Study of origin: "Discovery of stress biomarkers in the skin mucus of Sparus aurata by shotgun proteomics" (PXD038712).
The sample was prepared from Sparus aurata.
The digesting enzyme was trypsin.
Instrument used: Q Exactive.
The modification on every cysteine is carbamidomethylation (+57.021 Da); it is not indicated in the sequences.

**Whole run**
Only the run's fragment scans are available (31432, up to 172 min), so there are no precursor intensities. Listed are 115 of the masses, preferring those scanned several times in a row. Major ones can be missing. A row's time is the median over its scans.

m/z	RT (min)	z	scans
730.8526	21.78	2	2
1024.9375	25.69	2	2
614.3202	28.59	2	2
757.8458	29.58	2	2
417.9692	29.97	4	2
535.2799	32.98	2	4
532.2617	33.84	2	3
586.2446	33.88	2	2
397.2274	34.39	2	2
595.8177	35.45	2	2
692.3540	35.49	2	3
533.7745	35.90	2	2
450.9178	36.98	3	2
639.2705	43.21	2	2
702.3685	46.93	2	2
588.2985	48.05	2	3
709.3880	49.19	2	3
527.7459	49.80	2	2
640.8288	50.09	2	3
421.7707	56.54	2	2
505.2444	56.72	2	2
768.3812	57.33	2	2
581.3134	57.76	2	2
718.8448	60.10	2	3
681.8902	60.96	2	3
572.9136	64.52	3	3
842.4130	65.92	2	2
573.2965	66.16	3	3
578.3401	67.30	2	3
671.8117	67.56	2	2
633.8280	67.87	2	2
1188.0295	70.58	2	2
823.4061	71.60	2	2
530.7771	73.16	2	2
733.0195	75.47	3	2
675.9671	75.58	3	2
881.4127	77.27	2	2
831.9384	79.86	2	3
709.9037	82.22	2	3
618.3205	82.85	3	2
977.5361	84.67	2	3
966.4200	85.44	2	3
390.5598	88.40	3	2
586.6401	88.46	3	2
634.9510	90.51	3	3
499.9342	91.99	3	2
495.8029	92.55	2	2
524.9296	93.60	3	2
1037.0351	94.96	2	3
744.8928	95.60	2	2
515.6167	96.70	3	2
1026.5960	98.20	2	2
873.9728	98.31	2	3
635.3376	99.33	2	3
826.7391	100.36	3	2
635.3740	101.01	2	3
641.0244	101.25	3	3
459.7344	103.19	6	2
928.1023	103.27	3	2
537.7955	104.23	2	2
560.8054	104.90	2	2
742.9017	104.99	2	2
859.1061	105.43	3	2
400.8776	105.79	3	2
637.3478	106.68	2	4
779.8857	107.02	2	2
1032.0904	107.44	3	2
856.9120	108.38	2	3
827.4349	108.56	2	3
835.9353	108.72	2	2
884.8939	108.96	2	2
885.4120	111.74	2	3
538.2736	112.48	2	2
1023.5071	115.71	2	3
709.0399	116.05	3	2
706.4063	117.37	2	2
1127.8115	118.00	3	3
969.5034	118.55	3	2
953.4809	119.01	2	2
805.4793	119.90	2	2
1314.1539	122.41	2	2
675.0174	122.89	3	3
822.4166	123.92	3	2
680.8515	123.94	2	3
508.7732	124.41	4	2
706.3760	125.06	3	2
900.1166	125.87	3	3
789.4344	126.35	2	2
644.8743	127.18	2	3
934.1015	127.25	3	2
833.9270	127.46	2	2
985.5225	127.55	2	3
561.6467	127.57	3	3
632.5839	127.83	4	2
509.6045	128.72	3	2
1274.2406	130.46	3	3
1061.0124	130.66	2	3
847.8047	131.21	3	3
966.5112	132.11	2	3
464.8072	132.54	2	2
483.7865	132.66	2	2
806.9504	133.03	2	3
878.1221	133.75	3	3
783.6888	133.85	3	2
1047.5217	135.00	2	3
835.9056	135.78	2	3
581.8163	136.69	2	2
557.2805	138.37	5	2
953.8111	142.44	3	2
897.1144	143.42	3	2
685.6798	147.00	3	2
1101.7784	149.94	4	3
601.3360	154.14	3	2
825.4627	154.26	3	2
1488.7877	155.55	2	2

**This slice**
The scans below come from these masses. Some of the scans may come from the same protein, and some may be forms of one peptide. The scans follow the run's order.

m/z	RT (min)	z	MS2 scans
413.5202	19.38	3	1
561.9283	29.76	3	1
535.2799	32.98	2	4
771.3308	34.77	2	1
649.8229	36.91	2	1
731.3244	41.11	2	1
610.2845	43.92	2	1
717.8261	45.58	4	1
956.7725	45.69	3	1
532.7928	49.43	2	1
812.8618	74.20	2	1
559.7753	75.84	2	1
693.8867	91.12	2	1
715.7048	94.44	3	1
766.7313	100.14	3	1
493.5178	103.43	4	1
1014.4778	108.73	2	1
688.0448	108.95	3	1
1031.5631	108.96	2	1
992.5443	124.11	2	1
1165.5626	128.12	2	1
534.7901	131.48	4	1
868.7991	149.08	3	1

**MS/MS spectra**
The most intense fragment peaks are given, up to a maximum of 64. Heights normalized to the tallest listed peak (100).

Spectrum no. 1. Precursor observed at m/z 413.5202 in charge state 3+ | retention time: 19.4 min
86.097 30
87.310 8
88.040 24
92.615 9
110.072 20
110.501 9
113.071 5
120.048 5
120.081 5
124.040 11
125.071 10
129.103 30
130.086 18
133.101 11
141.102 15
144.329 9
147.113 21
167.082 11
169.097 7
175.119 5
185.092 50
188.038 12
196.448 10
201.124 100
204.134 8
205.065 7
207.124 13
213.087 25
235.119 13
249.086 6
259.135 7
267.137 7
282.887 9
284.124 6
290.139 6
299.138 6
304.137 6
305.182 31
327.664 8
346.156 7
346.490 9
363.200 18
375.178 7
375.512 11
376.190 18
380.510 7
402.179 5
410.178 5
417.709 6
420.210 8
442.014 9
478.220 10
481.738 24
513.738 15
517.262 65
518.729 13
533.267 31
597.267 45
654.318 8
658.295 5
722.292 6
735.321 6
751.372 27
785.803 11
Candidate: DPAGM(+15.99)PHPDTGK, near certain, 99%
Fragment assignments: 88.040: a1; 110.072: H immonium; 129.103: y1-H2O; 130.086: y1-NH3; 147.113: y1; 185.092: a2; 204.134: y2; 213.087: b2; 259.135: y5^2+; 284.124: b3; 305.182: y3; 327.664: y6^2+; 375.178: y11^3+; 376.190: y7^2+; 410.178: b8^2+; 420.210: y4; 478.220: y9^2+; 481.738: y10-CH4SO^2+; 513.738: y10^2+; 517.262: y5; 654.318: y6; 658.295: b7-CH4SO; 722.292: b7; 751.372: y7

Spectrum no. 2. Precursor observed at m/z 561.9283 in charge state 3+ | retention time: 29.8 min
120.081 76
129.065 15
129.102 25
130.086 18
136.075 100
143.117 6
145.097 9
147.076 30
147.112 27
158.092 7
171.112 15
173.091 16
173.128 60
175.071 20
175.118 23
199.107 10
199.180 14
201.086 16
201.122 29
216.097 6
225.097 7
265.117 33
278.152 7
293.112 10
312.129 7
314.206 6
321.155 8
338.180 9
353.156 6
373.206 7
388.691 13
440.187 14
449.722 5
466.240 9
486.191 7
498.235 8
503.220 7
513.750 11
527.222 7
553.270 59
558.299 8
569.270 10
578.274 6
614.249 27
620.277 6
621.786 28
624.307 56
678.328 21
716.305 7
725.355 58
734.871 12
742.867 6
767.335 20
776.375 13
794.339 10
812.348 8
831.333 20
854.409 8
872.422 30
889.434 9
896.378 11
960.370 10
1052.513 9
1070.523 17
Candidate: SSSSHQPTFTASQYR, near certain, 99%
Fragment assignments: 120.081: F immonium; 136.075: Y immonium; 145.097: int. TA-CO; 147.076: a2; 158.092: y1-NH3; 171.112: int. PT-CO; 173.091: int. TA; 175.071: b2; 175.118: y1; 199.107: int. PT; 216.097: int. SQ; 225.097: int. SH; 312.129: int. SSH; 321.155: y2-NH3; 338.180: y2; 353.156: int. SHQ; 440.187: int. SSHQ; 466.240: y3; 486.191: b5; 553.270: y4; 614.249: b6; 624.307: y5; 725.355: y6; 794.339: b8-H2O; 812.348: b8; 854.409: y7-H2O; 872.422: y7; 1052.513: y9-H2O; 1070.523: y9

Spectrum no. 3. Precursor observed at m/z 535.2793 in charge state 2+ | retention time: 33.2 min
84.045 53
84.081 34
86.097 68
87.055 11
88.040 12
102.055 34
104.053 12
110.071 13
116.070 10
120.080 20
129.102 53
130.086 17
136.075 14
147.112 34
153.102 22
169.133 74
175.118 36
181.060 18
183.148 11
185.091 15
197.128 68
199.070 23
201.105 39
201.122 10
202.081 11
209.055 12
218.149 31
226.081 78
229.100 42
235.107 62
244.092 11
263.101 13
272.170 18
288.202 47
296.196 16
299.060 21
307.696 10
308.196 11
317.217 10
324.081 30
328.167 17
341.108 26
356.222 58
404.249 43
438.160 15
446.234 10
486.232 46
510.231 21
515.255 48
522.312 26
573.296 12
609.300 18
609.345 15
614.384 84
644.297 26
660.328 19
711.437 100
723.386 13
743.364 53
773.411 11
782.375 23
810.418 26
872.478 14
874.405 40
Candidate: ENDPPISVAK, near certain, 99%
Fragment assignments: 84.045: E-H2O immonium; 84.081: K-NH3 immonium; 86.097: L/I immonium; 87.055: N immonium; 88.040: D immonium; 102.055: a1; 129.102: y1-H2O; 130.086: y1-NH3; 147.112: y1; 201.122: y2-NH3; 218.149: y2; 226.081: b2-H2O; 244.092: b2; 307.696: y6^2+; 308.196: int. PPI; 317.217: y3; 341.108: b3-H2O; 356.222: y7^2+; 404.249: y4; 438.160: b4-H2O; 614.384: y6; 711.437: y7

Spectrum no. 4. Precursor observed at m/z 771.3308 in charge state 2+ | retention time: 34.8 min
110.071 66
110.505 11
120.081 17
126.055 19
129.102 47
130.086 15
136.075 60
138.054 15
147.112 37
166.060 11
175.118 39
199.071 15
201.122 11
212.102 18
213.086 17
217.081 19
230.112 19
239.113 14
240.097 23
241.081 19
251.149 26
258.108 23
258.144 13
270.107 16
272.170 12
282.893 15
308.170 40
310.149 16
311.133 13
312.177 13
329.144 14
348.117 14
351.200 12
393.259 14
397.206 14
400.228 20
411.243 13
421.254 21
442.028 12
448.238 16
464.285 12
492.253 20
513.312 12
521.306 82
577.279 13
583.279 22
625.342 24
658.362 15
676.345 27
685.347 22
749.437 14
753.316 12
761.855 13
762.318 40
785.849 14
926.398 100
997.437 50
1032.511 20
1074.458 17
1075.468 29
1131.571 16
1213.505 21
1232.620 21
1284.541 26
Candidate: QEASEAPMDSSYAR, very likely, 90%
Fragment assignments: 136.075: Y immonium; 175.118: y1; 230.112: a2; 240.097: b2-H2O; 241.081: b2-NH3; 258.108: b2; 311.133: b3-H2O; 329.144: b3; 583.279: y5; 762.318: prec-H2O^2+; 926.398: y8; 997.437: y9; 1213.505: y11; 1284.541: y12

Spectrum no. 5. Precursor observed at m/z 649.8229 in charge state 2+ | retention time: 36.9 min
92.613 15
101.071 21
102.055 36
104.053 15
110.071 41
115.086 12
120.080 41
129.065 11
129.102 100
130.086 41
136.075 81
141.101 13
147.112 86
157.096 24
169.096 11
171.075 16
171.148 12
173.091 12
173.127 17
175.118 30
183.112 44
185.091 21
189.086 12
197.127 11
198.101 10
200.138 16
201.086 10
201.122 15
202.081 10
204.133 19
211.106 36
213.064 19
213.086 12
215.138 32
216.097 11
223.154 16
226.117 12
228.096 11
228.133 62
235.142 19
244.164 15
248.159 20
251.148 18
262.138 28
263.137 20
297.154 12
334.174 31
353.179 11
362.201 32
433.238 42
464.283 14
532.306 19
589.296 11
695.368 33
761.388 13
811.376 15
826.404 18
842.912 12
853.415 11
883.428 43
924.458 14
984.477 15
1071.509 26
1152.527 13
Candidate: LNSTGMYVANTK, near certain, 99%
Fragment assignments: 104.053: M immonium; 129.102: y1-H2O; 130.086: y1-NH3; 136.075: Y immonium; 147.112: y1; 171.075: int. ST-H2O; 189.086: int. ST; 200.138: a2; 202.081: int. NS; 211.106: b2-NH3; 216.097: int. NT; 228.133: b2; 235.142: int. YV-CO; 248.159: y2; 263.137: int. YV; 297.154: b3-H2O; 334.174: int. YVA; 362.201: y3; 433.238: y4; 532.306: y5; 695.368: y6; 826.404: y7; 883.428: y8; 984.477: y9; 1071.509: y10; 1152.527: b11

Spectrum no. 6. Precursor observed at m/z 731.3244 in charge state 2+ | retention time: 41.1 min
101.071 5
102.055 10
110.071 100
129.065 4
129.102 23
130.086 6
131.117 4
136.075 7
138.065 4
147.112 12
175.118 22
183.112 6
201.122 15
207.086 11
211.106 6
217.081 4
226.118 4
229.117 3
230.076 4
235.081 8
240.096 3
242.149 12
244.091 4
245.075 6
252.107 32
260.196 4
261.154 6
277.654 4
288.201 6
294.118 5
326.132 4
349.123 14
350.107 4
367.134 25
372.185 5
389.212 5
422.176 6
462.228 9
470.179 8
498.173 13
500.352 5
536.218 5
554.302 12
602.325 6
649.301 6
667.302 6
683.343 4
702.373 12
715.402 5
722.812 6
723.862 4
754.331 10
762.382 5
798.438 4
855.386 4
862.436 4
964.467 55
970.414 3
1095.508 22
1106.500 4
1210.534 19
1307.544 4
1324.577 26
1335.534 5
Candidate: HNDMPIYEASER, near certain, 99%
Fragment assignments: 102.055: E immonium; 110.071: H immonium; 136.075: Y immonium; 175.118: y1; 217.081: int. SE; 230.076: int. ND; 235.081: b2-NH3; 252.107: b2; 349.123: b3-H2O; 350.107: b3-NH3; 367.134: b3; 462.228: y4; 470.179: a4; 498.173: b4; 722.812: prec-NH3^2+; 754.331: y6; 964.467: y8; 1095.508: y9; 1210.534: y10; 1307.544: y11-NH3; 1324.577: y11

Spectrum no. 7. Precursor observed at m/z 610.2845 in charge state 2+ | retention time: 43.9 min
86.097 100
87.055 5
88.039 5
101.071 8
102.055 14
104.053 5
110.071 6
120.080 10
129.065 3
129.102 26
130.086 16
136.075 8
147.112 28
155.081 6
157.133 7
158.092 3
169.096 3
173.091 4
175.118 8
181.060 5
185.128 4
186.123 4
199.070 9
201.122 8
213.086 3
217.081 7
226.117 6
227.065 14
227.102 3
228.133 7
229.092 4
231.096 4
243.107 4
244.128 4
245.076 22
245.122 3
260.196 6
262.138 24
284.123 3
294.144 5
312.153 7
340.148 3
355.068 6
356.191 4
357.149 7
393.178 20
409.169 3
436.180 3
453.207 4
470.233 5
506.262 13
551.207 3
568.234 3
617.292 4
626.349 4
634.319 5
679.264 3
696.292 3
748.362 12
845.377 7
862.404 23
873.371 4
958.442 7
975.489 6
Candidate: EDINNQLMDK, near certain, 99%
Fragment assignments: 86.097: L/I immonium; 87.055: N immonium; 88.039: D immonium; 101.071: Q immonium; 102.055: a1; 104.053: M immonium; 129.102: y1-H2O; 130.086: y1-NH3; 147.112: y1; 217.081: a2; 227.065: b2-H2O; 228.133: int. IN; 229.092: int. NN; 243.107: int. NQ; 244.128: y2-H2O; 245.076: b2; 262.138: y2; 340.148: b3-H2O; 356.191: int. NQL; 357.149: int. NNQ; 393.178: y3; 470.233: int. INNQ; 506.262: y4; 568.234: b5-H2O; 617.292: y5-NH3; 634.319: y5; 696.292: b6-H2O; 748.362: y6; 845.377: y7-NH3; 862.404: y7; 975.489: y8

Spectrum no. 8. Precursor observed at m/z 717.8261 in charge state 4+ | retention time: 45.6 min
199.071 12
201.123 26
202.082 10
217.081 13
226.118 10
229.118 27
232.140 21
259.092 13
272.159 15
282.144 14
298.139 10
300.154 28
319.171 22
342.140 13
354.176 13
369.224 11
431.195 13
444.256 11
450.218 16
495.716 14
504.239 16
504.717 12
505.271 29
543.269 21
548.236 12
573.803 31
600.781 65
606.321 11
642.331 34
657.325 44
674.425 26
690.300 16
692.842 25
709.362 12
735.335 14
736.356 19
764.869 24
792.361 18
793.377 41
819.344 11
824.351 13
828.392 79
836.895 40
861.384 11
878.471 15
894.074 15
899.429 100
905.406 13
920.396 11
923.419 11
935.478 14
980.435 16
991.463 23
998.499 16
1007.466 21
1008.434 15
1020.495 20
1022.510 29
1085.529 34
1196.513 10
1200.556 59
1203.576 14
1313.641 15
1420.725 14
Candidate: TSPAEHGGSVGSESGGSAIDSVAGEHSVSGR, very likely, 90%
Fragment assignments: 199.071: int. SE-H2O; 201.123: int. ID-CO; 202.082: int. GGS; 217.081: int. SE; 229.118: int. ID; 232.140: y2; 272.159: int. SAI; 298.139: int. PAE; 300.154: int. AID; 319.171: y3; 450.218: y9^2+; 505.271: y5; 543.269: y11^2+; 600.781: y12^2+; 642.331: y6; 657.325: y13^2+; 692.842: y14^2+; 736.356: y15^2+; 764.869: y16^2+; 793.377: y17^2+; 824.351: b9; 828.392: y8; 836.895: y18^2+; 894.074: y29^3+; 899.429: y9; 905.406: b10-H2O; 923.419: b10; 980.435: b11; 998.499: y10; 1085.529: y11; 1196.513: b13; 1200.556: y12; 1313.641: y13

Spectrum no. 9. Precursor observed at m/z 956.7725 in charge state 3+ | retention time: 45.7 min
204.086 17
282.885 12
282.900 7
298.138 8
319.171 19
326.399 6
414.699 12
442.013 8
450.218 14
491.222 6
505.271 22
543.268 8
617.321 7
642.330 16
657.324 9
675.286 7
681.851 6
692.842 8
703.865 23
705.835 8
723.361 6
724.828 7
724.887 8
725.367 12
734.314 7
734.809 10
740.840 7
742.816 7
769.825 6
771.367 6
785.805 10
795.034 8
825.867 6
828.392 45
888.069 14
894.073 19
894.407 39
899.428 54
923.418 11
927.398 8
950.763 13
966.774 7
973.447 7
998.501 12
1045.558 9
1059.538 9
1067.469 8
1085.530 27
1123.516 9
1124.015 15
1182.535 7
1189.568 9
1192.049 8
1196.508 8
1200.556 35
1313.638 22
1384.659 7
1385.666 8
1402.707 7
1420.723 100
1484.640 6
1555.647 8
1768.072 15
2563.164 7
Same neutral mass as scan 8, in a different charge state and at about the same time. The peaks in common include that scan's y10, y11, y11^2+, y12, y13, y13^2+, y14^2+ and y29^3+.
Candidate: TSPAEHGGSVGSESGGSAIDSVAGEHSVSGR, near certain, 99%
Fragment assignments: 298.138: int. PAE; 319.171: y3; 414.699: y8^2+; 450.218: y9^2+; 505.271: y5; 543.268: y11^2+; 642.330: y6; 657.324: y13^2+; 692.842: y14^2+; 742.816: b17^2+; 771.367: y7; 825.867: b19-H2O^2+; 828.392: y8; 894.073: y29^3+; 894.407: y29^3+ M+1; 899.428: y9; 923.418: b10; 950.763: prec-H2O^3+; 973.447: y21^2+; 998.501: y10; 1067.469: b12; 1085.530: y11; 1123.516: y25^2+; 1124.015: y25^2+ M+1; 1192.049: y26^2+; 1196.508: b13; 1200.556: y12; 1313.638: y13; 1384.659: y14; 1385.666: y14 M+1; 1484.640: b17; 1555.647: b18

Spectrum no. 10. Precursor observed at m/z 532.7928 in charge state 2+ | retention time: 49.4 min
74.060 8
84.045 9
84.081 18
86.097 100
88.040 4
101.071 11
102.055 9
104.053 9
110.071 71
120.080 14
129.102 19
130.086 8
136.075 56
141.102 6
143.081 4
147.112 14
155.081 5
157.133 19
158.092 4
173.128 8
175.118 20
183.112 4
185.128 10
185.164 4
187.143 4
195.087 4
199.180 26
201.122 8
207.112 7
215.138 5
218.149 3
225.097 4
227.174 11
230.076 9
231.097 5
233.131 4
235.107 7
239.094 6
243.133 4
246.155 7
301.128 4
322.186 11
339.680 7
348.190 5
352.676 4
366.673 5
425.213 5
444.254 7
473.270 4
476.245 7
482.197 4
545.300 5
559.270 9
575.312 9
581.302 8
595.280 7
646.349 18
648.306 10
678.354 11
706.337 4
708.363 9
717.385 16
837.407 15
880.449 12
Candidate: ALYAAVTEAR, near certain, 99%
Fragment assignments: 74.060: T immonium; 84.045: E-H2O immonium; 86.097: L/I immonium; 102.055: E immonium; 136.075: Y immonium; 157.133: a2; 158.092: y1-NH3; 175.118: y1; 185.128: b2; 246.155: y2; 348.190: b3; 476.245: y4; 575.312: y5; 646.349: y6; 717.385: y7; 880.449: y8

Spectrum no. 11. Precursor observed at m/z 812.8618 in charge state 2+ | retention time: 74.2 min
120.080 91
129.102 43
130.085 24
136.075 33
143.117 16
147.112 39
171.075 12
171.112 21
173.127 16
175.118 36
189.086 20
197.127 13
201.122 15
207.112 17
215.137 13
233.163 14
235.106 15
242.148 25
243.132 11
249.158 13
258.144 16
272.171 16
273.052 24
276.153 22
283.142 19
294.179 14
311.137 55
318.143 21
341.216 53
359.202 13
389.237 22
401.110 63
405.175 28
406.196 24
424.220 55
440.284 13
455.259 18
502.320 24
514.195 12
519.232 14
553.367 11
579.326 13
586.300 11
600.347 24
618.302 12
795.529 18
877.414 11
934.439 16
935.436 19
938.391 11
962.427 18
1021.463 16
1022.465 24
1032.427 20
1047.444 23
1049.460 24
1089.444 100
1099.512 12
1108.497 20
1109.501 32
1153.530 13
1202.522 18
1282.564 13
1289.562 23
Candidate: TSFSIGSDDEMGGPPK, near certain, 99%
Fragment assignments: 120.080: F immonium; 129.102: y1-H2O; 130.085: y1-NH3; 147.112: y1; 171.075: b2-H2O; 189.086: b2; 258.144: int. SIG; 318.143: b3-H2O; 341.216: y3; 405.175: b4-H2O; 455.259: y5; 586.300: y6; 1032.427: y10; 1089.444: y11; 1202.522: y12; 1289.562: y13

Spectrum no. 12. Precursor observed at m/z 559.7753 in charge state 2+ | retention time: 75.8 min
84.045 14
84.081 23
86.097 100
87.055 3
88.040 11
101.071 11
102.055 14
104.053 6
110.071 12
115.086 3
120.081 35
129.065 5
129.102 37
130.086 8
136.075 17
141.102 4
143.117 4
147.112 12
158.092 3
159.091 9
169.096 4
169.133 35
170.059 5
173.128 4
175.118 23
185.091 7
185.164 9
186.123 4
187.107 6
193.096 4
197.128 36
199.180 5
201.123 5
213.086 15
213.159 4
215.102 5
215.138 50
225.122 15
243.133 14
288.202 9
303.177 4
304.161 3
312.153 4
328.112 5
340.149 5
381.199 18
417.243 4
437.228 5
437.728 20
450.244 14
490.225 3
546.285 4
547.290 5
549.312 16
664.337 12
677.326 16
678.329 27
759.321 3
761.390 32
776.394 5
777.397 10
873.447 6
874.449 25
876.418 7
Candidate: ELDPDVFQR, near certain, 99%
Fragment assignments: 84.045: E-H2O immonium; 86.097: L/I immonium; 88.040: D immonium; 101.071: Q immonium; 102.055: a1; 120.081: F immonium; 158.092: y1-NH3; 175.118: y1; 185.091: int. DP-CO; 187.107: int. DV-CO; 213.086: int. DP; 215.102: int. DV; 215.138: a2; 225.122: b2-H2O; 243.133: b2; 303.177: y2; 312.153: int. PDV; 328.112: int. DPD; 340.149: b3-H2O; 381.199: y6^2+; 450.244: y3; 490.225: int. DVFQ; 549.312: y4; 664.337: y5; 761.390: y6; 876.418: y7
Likely also present: LEPVMEELR, 2+, precursor 558.29. Ions: 288.202: y2; 417.243: y3; 546.285: y4; 677.326: y5; 776.394: y6; 873.447: y7

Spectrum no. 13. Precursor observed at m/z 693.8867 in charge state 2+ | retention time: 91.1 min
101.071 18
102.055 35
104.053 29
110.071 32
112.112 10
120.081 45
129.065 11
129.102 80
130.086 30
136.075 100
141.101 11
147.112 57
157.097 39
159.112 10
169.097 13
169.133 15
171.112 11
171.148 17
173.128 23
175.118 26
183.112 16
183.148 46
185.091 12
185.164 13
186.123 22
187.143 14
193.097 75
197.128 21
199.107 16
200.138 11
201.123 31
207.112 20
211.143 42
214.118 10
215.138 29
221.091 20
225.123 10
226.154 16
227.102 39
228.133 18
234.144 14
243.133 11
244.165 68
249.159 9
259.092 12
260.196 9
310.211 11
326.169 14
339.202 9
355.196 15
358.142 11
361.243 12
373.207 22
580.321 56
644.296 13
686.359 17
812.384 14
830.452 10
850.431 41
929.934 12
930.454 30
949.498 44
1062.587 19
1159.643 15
Candidate: VGAPLVCSEITLK, near certain, 99%
Fragment assignments: 102.055: E immonium; 129.102: a2; 130.086: y1-NH3; 147.112: y1; 157.097: b2; 200.138: a3; 228.133: b3; 260.196: y2; 310.211: int. PLV; 339.202: int. GAPL; 361.243: y3; 580.321: y10^2+; 850.431: y7; 949.498: y8; 1062.587: y9; 1159.643: y10

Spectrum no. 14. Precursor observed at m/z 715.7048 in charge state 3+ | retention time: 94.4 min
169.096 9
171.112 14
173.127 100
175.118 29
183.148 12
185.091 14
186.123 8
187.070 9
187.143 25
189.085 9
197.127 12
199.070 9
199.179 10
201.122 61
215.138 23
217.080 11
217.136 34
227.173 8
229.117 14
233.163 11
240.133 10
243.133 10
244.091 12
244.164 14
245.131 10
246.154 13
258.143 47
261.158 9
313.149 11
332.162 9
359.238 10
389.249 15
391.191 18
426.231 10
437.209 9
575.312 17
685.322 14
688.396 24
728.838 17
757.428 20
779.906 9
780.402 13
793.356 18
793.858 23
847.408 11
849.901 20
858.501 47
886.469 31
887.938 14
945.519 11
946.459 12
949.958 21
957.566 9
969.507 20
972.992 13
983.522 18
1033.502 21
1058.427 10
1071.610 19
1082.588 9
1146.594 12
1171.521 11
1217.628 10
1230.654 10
Candidate: SLGLSESGEDVNVGILADGGKK, very likely, 90%
Fragment assignments: 173.127: a2; 201.122: b2; 240.133: b3-H2O; 244.091: int. ADG; 258.143: b3; 389.249: y4; 575.312: y6; 688.396: y7; 779.906: y16^2+; 780.402: y16^2+ M+1; 858.501: y9; 887.938: y18^2+; 957.566: y10; 972.992: y20^2+; 1071.610: y11

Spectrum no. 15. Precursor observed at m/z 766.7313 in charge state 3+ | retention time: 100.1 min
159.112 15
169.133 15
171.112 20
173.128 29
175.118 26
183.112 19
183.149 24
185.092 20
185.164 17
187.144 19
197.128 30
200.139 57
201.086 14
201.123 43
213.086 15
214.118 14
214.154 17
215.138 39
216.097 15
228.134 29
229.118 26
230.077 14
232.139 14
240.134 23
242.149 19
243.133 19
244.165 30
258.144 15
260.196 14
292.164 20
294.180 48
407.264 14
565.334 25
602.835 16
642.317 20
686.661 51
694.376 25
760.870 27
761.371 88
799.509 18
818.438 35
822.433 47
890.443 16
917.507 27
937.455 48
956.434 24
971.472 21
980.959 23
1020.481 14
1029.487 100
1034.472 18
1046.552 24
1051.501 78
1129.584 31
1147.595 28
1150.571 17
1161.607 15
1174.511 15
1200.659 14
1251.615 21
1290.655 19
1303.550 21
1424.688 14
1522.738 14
Candidate: unknown

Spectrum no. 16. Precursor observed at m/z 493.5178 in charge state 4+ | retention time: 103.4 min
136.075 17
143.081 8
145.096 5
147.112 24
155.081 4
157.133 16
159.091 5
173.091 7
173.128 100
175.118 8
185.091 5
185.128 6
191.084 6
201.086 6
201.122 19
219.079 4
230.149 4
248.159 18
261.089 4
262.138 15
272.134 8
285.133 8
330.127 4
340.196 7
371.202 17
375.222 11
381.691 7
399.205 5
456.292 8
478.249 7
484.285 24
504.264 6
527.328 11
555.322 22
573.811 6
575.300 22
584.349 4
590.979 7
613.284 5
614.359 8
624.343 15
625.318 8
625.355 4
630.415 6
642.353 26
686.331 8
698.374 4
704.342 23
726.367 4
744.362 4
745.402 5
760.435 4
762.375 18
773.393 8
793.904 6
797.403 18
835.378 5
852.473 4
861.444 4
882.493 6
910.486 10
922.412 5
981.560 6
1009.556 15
Candidate: SIAIMRPNNLVHFTETK, near certain, 99%
Fragment assignments: 147.112: y1; 173.128: a2; 201.122: b2; 230.149: y2-H2O; 248.159: y2; 381.691: y6^2+; 478.249: y4; 575.300: b15^3+; 590.979: y15^3+; 625.318: y5; 744.362: y6-H2O; 762.375: y6; 793.904: y13^2+; 861.444: y7
Likely also present: RDVLASMEAELDK, 3+, precursor 492.92. Ions: 262.138: y2; 272.134: b2; 371.202: b3; 375.222: y3; 484.285: b4; 504.264: y4; 555.322: b5; 642.353: b6; 704.342: y6; 773.393: b7; 835.378: y7; 922.412: y8

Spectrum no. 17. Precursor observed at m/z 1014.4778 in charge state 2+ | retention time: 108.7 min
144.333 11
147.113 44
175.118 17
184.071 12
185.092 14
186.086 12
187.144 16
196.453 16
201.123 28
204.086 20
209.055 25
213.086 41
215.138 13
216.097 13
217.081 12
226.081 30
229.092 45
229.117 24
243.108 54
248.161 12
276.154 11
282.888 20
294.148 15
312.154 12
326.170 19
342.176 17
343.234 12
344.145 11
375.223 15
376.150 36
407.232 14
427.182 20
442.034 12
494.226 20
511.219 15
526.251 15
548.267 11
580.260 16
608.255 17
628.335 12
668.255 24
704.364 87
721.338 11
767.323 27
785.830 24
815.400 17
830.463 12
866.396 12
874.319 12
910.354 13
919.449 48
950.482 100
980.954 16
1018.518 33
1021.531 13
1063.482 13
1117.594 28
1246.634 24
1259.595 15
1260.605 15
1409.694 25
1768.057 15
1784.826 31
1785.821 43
Candidate: NQPDYYEVVSQPIDMTK picked at isotope +1, near certain, 99%
Fragment assignments: 147.113: y1; 226.081: b2-NH3; 243.108: b2; 248.161: y2; 326.170: int. PID; 376.150: int. PDY; 494.226: y4; 668.255: int. PDYYE; 704.364: y6; 767.323: int. PDYYEV; 815.400: y7-NH3; 910.354: b7; 919.449: y8; 1018.518: y9; 1117.594: y10; 1246.634: y11; 1409.694: y12; 1784.826: y15; 1785.821: y15 M+1

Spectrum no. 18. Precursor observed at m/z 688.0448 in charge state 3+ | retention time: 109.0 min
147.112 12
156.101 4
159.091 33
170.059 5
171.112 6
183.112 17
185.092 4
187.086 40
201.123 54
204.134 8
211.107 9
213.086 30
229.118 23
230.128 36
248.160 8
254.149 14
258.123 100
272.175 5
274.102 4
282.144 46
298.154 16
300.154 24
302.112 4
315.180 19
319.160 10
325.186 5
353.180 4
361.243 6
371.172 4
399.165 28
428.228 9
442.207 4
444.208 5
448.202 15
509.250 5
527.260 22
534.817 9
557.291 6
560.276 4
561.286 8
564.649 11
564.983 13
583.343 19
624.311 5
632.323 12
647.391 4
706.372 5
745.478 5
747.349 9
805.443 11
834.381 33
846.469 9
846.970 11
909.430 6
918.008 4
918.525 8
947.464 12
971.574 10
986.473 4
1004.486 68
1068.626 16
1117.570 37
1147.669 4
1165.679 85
Candidate: EVAAPDWKPPPEATLVLTK, near certain, 99%
Fragment assignments: 147.112: y1; 159.091: W immonium; 201.123: a2; 211.107: b2-H2O; 229.118: b2; 248.160: y2; 282.144: b3-H2O; 300.154: b3; 353.180: b4-H2O; 361.243: y3; 399.165: int. PDW; 527.260: int. PDWK; 534.817: y10^2+; 583.343: y11^2+; 624.311: int. PDWKP; 647.391: y12^2+; 745.478: y7; 846.469: y15^2+; 846.970: y15^2+ M+1; 971.574: y9; 1068.626: y10; 1147.669: y11-H2O; 1165.679: y11

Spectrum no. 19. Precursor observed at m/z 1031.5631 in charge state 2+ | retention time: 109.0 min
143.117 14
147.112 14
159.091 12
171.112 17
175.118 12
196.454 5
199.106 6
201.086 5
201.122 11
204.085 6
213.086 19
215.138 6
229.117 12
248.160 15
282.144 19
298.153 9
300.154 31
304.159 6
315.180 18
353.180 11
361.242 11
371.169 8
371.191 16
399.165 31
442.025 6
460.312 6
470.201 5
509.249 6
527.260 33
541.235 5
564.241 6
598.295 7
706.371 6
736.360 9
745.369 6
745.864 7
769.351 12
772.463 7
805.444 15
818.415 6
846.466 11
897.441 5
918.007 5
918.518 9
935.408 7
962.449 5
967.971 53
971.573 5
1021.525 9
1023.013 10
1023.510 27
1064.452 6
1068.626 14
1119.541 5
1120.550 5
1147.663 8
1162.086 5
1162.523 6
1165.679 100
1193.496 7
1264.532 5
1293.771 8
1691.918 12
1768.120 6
Same neutral mass as scan 18, in a different charge state and at about the same time. Recurring here: that scan's b3, y1, y2, y3, y9, y10, y11 and y15^2+.
Candidate: EVAAPDWKPPPEATLVLTK, near certain, 99%
Fragment assignments: 143.117: int. VA-CO; 147.112: y1; 159.091: W immonium; 171.112: int. VA; 201.086: int. EA; 201.122: a2; 213.086: int. PD; 215.138: int. TL; 229.117: b2; 248.160: y2; 282.144: b3-H2O; 300.154: b3; 315.180: int. WK; 353.180: b4-H2O; 361.242: y3; 371.191: b4; 399.165: int. PDW; 460.312: y4; 470.201: int. APDW; 527.260: int. PDWK; 736.360: b14-H2O^2+; 745.369: b14^2+; 745.864: b14^2+ M+1; 769.351: b7; 846.466: y15^2+; 897.441: b8; 971.573: y9; 1068.626: y10; 1147.663: y11-H2O; 1165.679: y11; 1293.771: y12; 1691.918: y15

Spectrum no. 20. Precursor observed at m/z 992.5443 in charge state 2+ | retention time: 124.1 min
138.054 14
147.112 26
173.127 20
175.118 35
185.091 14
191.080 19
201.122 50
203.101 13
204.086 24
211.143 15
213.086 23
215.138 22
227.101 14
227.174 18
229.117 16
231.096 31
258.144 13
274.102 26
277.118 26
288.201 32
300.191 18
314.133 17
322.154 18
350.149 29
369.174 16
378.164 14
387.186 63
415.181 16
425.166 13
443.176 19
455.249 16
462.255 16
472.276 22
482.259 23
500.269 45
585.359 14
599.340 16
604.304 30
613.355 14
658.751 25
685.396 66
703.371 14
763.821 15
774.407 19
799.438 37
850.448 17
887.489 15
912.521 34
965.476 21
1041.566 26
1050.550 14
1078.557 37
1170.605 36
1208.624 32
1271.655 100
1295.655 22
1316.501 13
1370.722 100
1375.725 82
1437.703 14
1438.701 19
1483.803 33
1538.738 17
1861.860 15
Candidate: LTGDLIVTEELNPSQVVR picked at isotope +1, near certain, 99%
Fragment assignments: 175.118: y1; 215.138: b2; 274.102: int. TGD; 369.174: b4-H2O; 387.186: b4; 472.276: a5; 482.259: b5-H2O; 500.269: b5; 585.359: a6; 613.355: b6; 685.396: y6; 799.438: y7; 912.521: y8; 1041.566: y9; 1170.605: y10; 1271.655: y11; 1370.722: y12; 1483.803: y13

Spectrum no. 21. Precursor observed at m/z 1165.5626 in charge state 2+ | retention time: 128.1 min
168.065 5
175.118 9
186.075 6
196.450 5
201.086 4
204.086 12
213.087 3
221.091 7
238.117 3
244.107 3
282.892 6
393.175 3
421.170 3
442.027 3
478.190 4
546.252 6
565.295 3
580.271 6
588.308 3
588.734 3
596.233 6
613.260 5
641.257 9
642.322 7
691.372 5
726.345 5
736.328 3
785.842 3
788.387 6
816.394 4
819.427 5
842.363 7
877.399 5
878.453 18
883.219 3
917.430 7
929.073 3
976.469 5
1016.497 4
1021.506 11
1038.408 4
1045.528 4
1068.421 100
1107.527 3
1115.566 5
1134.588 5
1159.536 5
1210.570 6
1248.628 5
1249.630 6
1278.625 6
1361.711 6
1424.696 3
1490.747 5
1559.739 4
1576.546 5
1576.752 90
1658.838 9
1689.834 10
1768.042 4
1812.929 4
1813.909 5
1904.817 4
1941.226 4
Candidate: GWASDGPPAELNIMAQSTSIQR picked at isotope +1, near certain, 99%
Fragment assignments: 175.118: y1; 244.107: b2; 691.372: y6; 819.427: y7; 878.453: y16^2+; 1021.506: y9; 1134.588: y10; 1248.628: y11; 1249.630: y11 M+1; 1361.711: y12; 1490.747: y13; 1658.838: y15; 1812.929: y17

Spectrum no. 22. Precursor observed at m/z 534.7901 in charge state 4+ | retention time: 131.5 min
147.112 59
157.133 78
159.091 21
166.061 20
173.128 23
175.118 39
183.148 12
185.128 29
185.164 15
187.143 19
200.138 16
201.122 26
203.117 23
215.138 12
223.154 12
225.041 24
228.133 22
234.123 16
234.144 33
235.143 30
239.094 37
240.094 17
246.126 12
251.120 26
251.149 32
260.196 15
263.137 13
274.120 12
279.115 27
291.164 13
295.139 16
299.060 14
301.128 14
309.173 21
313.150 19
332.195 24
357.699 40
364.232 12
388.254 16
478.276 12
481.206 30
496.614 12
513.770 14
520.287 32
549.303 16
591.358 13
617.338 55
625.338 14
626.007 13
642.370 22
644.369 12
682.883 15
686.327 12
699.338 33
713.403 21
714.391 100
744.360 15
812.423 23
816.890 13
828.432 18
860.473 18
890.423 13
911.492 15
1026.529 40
Candidate: VYHQLMGHRPQLESLLSK, toss-up, 60%
Fragment assignments: 147.112: y1; 234.144: y2; 235.143: a2; 263.137: b2; 625.338: y16^3+; 682.883: y12^2+
Likely also present: AIFMIPTNPPPTFR, 3+, precursor 534.62. Ions: 175.118: y1; 185.128: b2; 332.195: b3; 520.287: y4; 617.338: y5; 714.391: y6; 828.432: y7; 1026.529: y9

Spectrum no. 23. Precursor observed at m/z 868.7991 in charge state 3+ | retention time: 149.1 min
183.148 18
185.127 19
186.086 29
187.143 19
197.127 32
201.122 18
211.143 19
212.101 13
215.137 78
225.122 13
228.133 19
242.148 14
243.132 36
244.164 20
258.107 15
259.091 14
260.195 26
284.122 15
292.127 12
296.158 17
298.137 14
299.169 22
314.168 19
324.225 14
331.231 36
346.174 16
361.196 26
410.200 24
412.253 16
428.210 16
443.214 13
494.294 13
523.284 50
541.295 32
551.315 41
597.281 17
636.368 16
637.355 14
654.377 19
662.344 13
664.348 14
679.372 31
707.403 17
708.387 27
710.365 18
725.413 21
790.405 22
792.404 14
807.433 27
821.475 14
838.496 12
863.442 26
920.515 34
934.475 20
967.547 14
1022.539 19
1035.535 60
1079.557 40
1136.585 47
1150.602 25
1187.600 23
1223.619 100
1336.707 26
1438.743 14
Candidate: EIANLLALEEATLSTDLQQGYALK, near certain, 99%
Fragment assignments: 185.127: int. IA; 186.086: int. AN; 201.122: int. LS; 215.137: a2; 225.122: b2-H2O; 228.133: int. NL; 242.148: int. LQ; 243.132: b2; 259.091: int. EE; 260.195: y2; 292.127: int. GYA; 296.158: b3-H2O; 299.169: int. IAN; 314.168: b3; 331.231: y3; 410.200: b4-H2O; 412.253: int. IANL; 428.210: b4; 494.294: y4; 523.284: b5-H2O; 541.295: b5; 551.315: y5; 636.368: b6-H2O; 637.355: b6-NH3; 654.377: b6; 662.344: y6-NH3; 679.372: y6; 707.403: b7-H2O; 708.387: b7-NH3; 710.365: y13-H2O^2+; 725.413: b7; 790.405: y7-NH3; 807.433: y7; 821.475: b8-NH3; 838.496: b8; 920.515: y8; 967.547: b9; 1035.535: y9; 1079.557: b10-NH3; 1136.585: y10; 1223.619: y11; 1336.707: y12

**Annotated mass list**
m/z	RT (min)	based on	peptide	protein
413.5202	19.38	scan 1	DPAGM(+15.99)PHPDTGK	PAPSS1
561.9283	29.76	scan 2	SSSSHQPTFTASQYR	UBR4
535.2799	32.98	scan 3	ENDPPISVAK	PDIA4
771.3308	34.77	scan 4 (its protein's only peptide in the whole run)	QEASEAPMDSSYAR	MRTFB (rests on one peptide)
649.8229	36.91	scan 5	LNSTGMYVANTK	UBR4
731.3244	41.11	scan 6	HNDMPIYEASER	UBR4
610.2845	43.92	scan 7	EDINNQLMDK	PFDN1
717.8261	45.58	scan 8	TSPAEHGGSVGSESGGSAIDSVAGEHSVSGR	UBR4
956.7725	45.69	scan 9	TSPAEHGGSVGSESGGSAIDSVAGEHSVSGR	UBR4
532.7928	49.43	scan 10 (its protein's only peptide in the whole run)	ALYAAVTEAR	pbrm1l (rests on one peptide)
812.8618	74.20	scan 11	TSFSIGSDDEMGGPPK	ARHGAP35
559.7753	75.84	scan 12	ELDPDVFQR	UBR4
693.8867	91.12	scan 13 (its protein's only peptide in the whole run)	VGAPLVCSEITLK	ACSL3 (rests on one peptide)
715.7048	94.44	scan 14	SLGLSESGEDVNVGILADGGKK	PDIA4
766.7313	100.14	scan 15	unknown	-
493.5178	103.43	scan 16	SIAIMRPNNLVHFTETK	UBR4
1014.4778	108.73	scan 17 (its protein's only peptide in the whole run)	NQPDYYEVVSQPIDMTK picked at isotope +1	pbrm1l (rests on one peptide)
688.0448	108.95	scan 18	EVAAPDWKPPPEATLVLTK	PDIA4
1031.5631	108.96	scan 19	EVAAPDWKPPPEATLVLTK	PDIA4
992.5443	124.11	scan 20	LTGDLIVTEELNPSQVVR picked at isotope +1	UBR4
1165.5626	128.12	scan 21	GWASDGPPAELNIMAQSTSIQR picked at isotope +1	UBR4
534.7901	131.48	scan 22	VYHQLMGHRPQLESLLSK (uncertain)	UBR4, if the peptide is right
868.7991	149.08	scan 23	EIANLLALEEATLSTDLQQGYALK	UBR4

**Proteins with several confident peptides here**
- Scans 2, 5, 6, 8, 9, 12, 16, 20, 21 and 23: 9 peptides of Ubiquitin protein ligase E3 component n-recognin 4 (UBR4, A0A671TLH6). These scans cover residues 479-500, 1265-1282, 2280-2291, 2534-2542, 2549-2565, 2848-2878, 3788-3802, 4159-4182 and 5039-5050 of its 5093 residues. Scan 22 may belong here too.
- Scans 3, 14, 18 and 19: 3 peptides of Protein disulfide-isomerase A4 (PDIA4, A0A671WKI0). These scans cover residues 105-114, 161-179 and 459-480 of its 640 residues.
- Scans 10 and 17: 2 peptides of Protein polybromo-1 (pbrm1l, A0A671VR53). These scans cover residues 103-119 and 531-540 of its 1667 residues.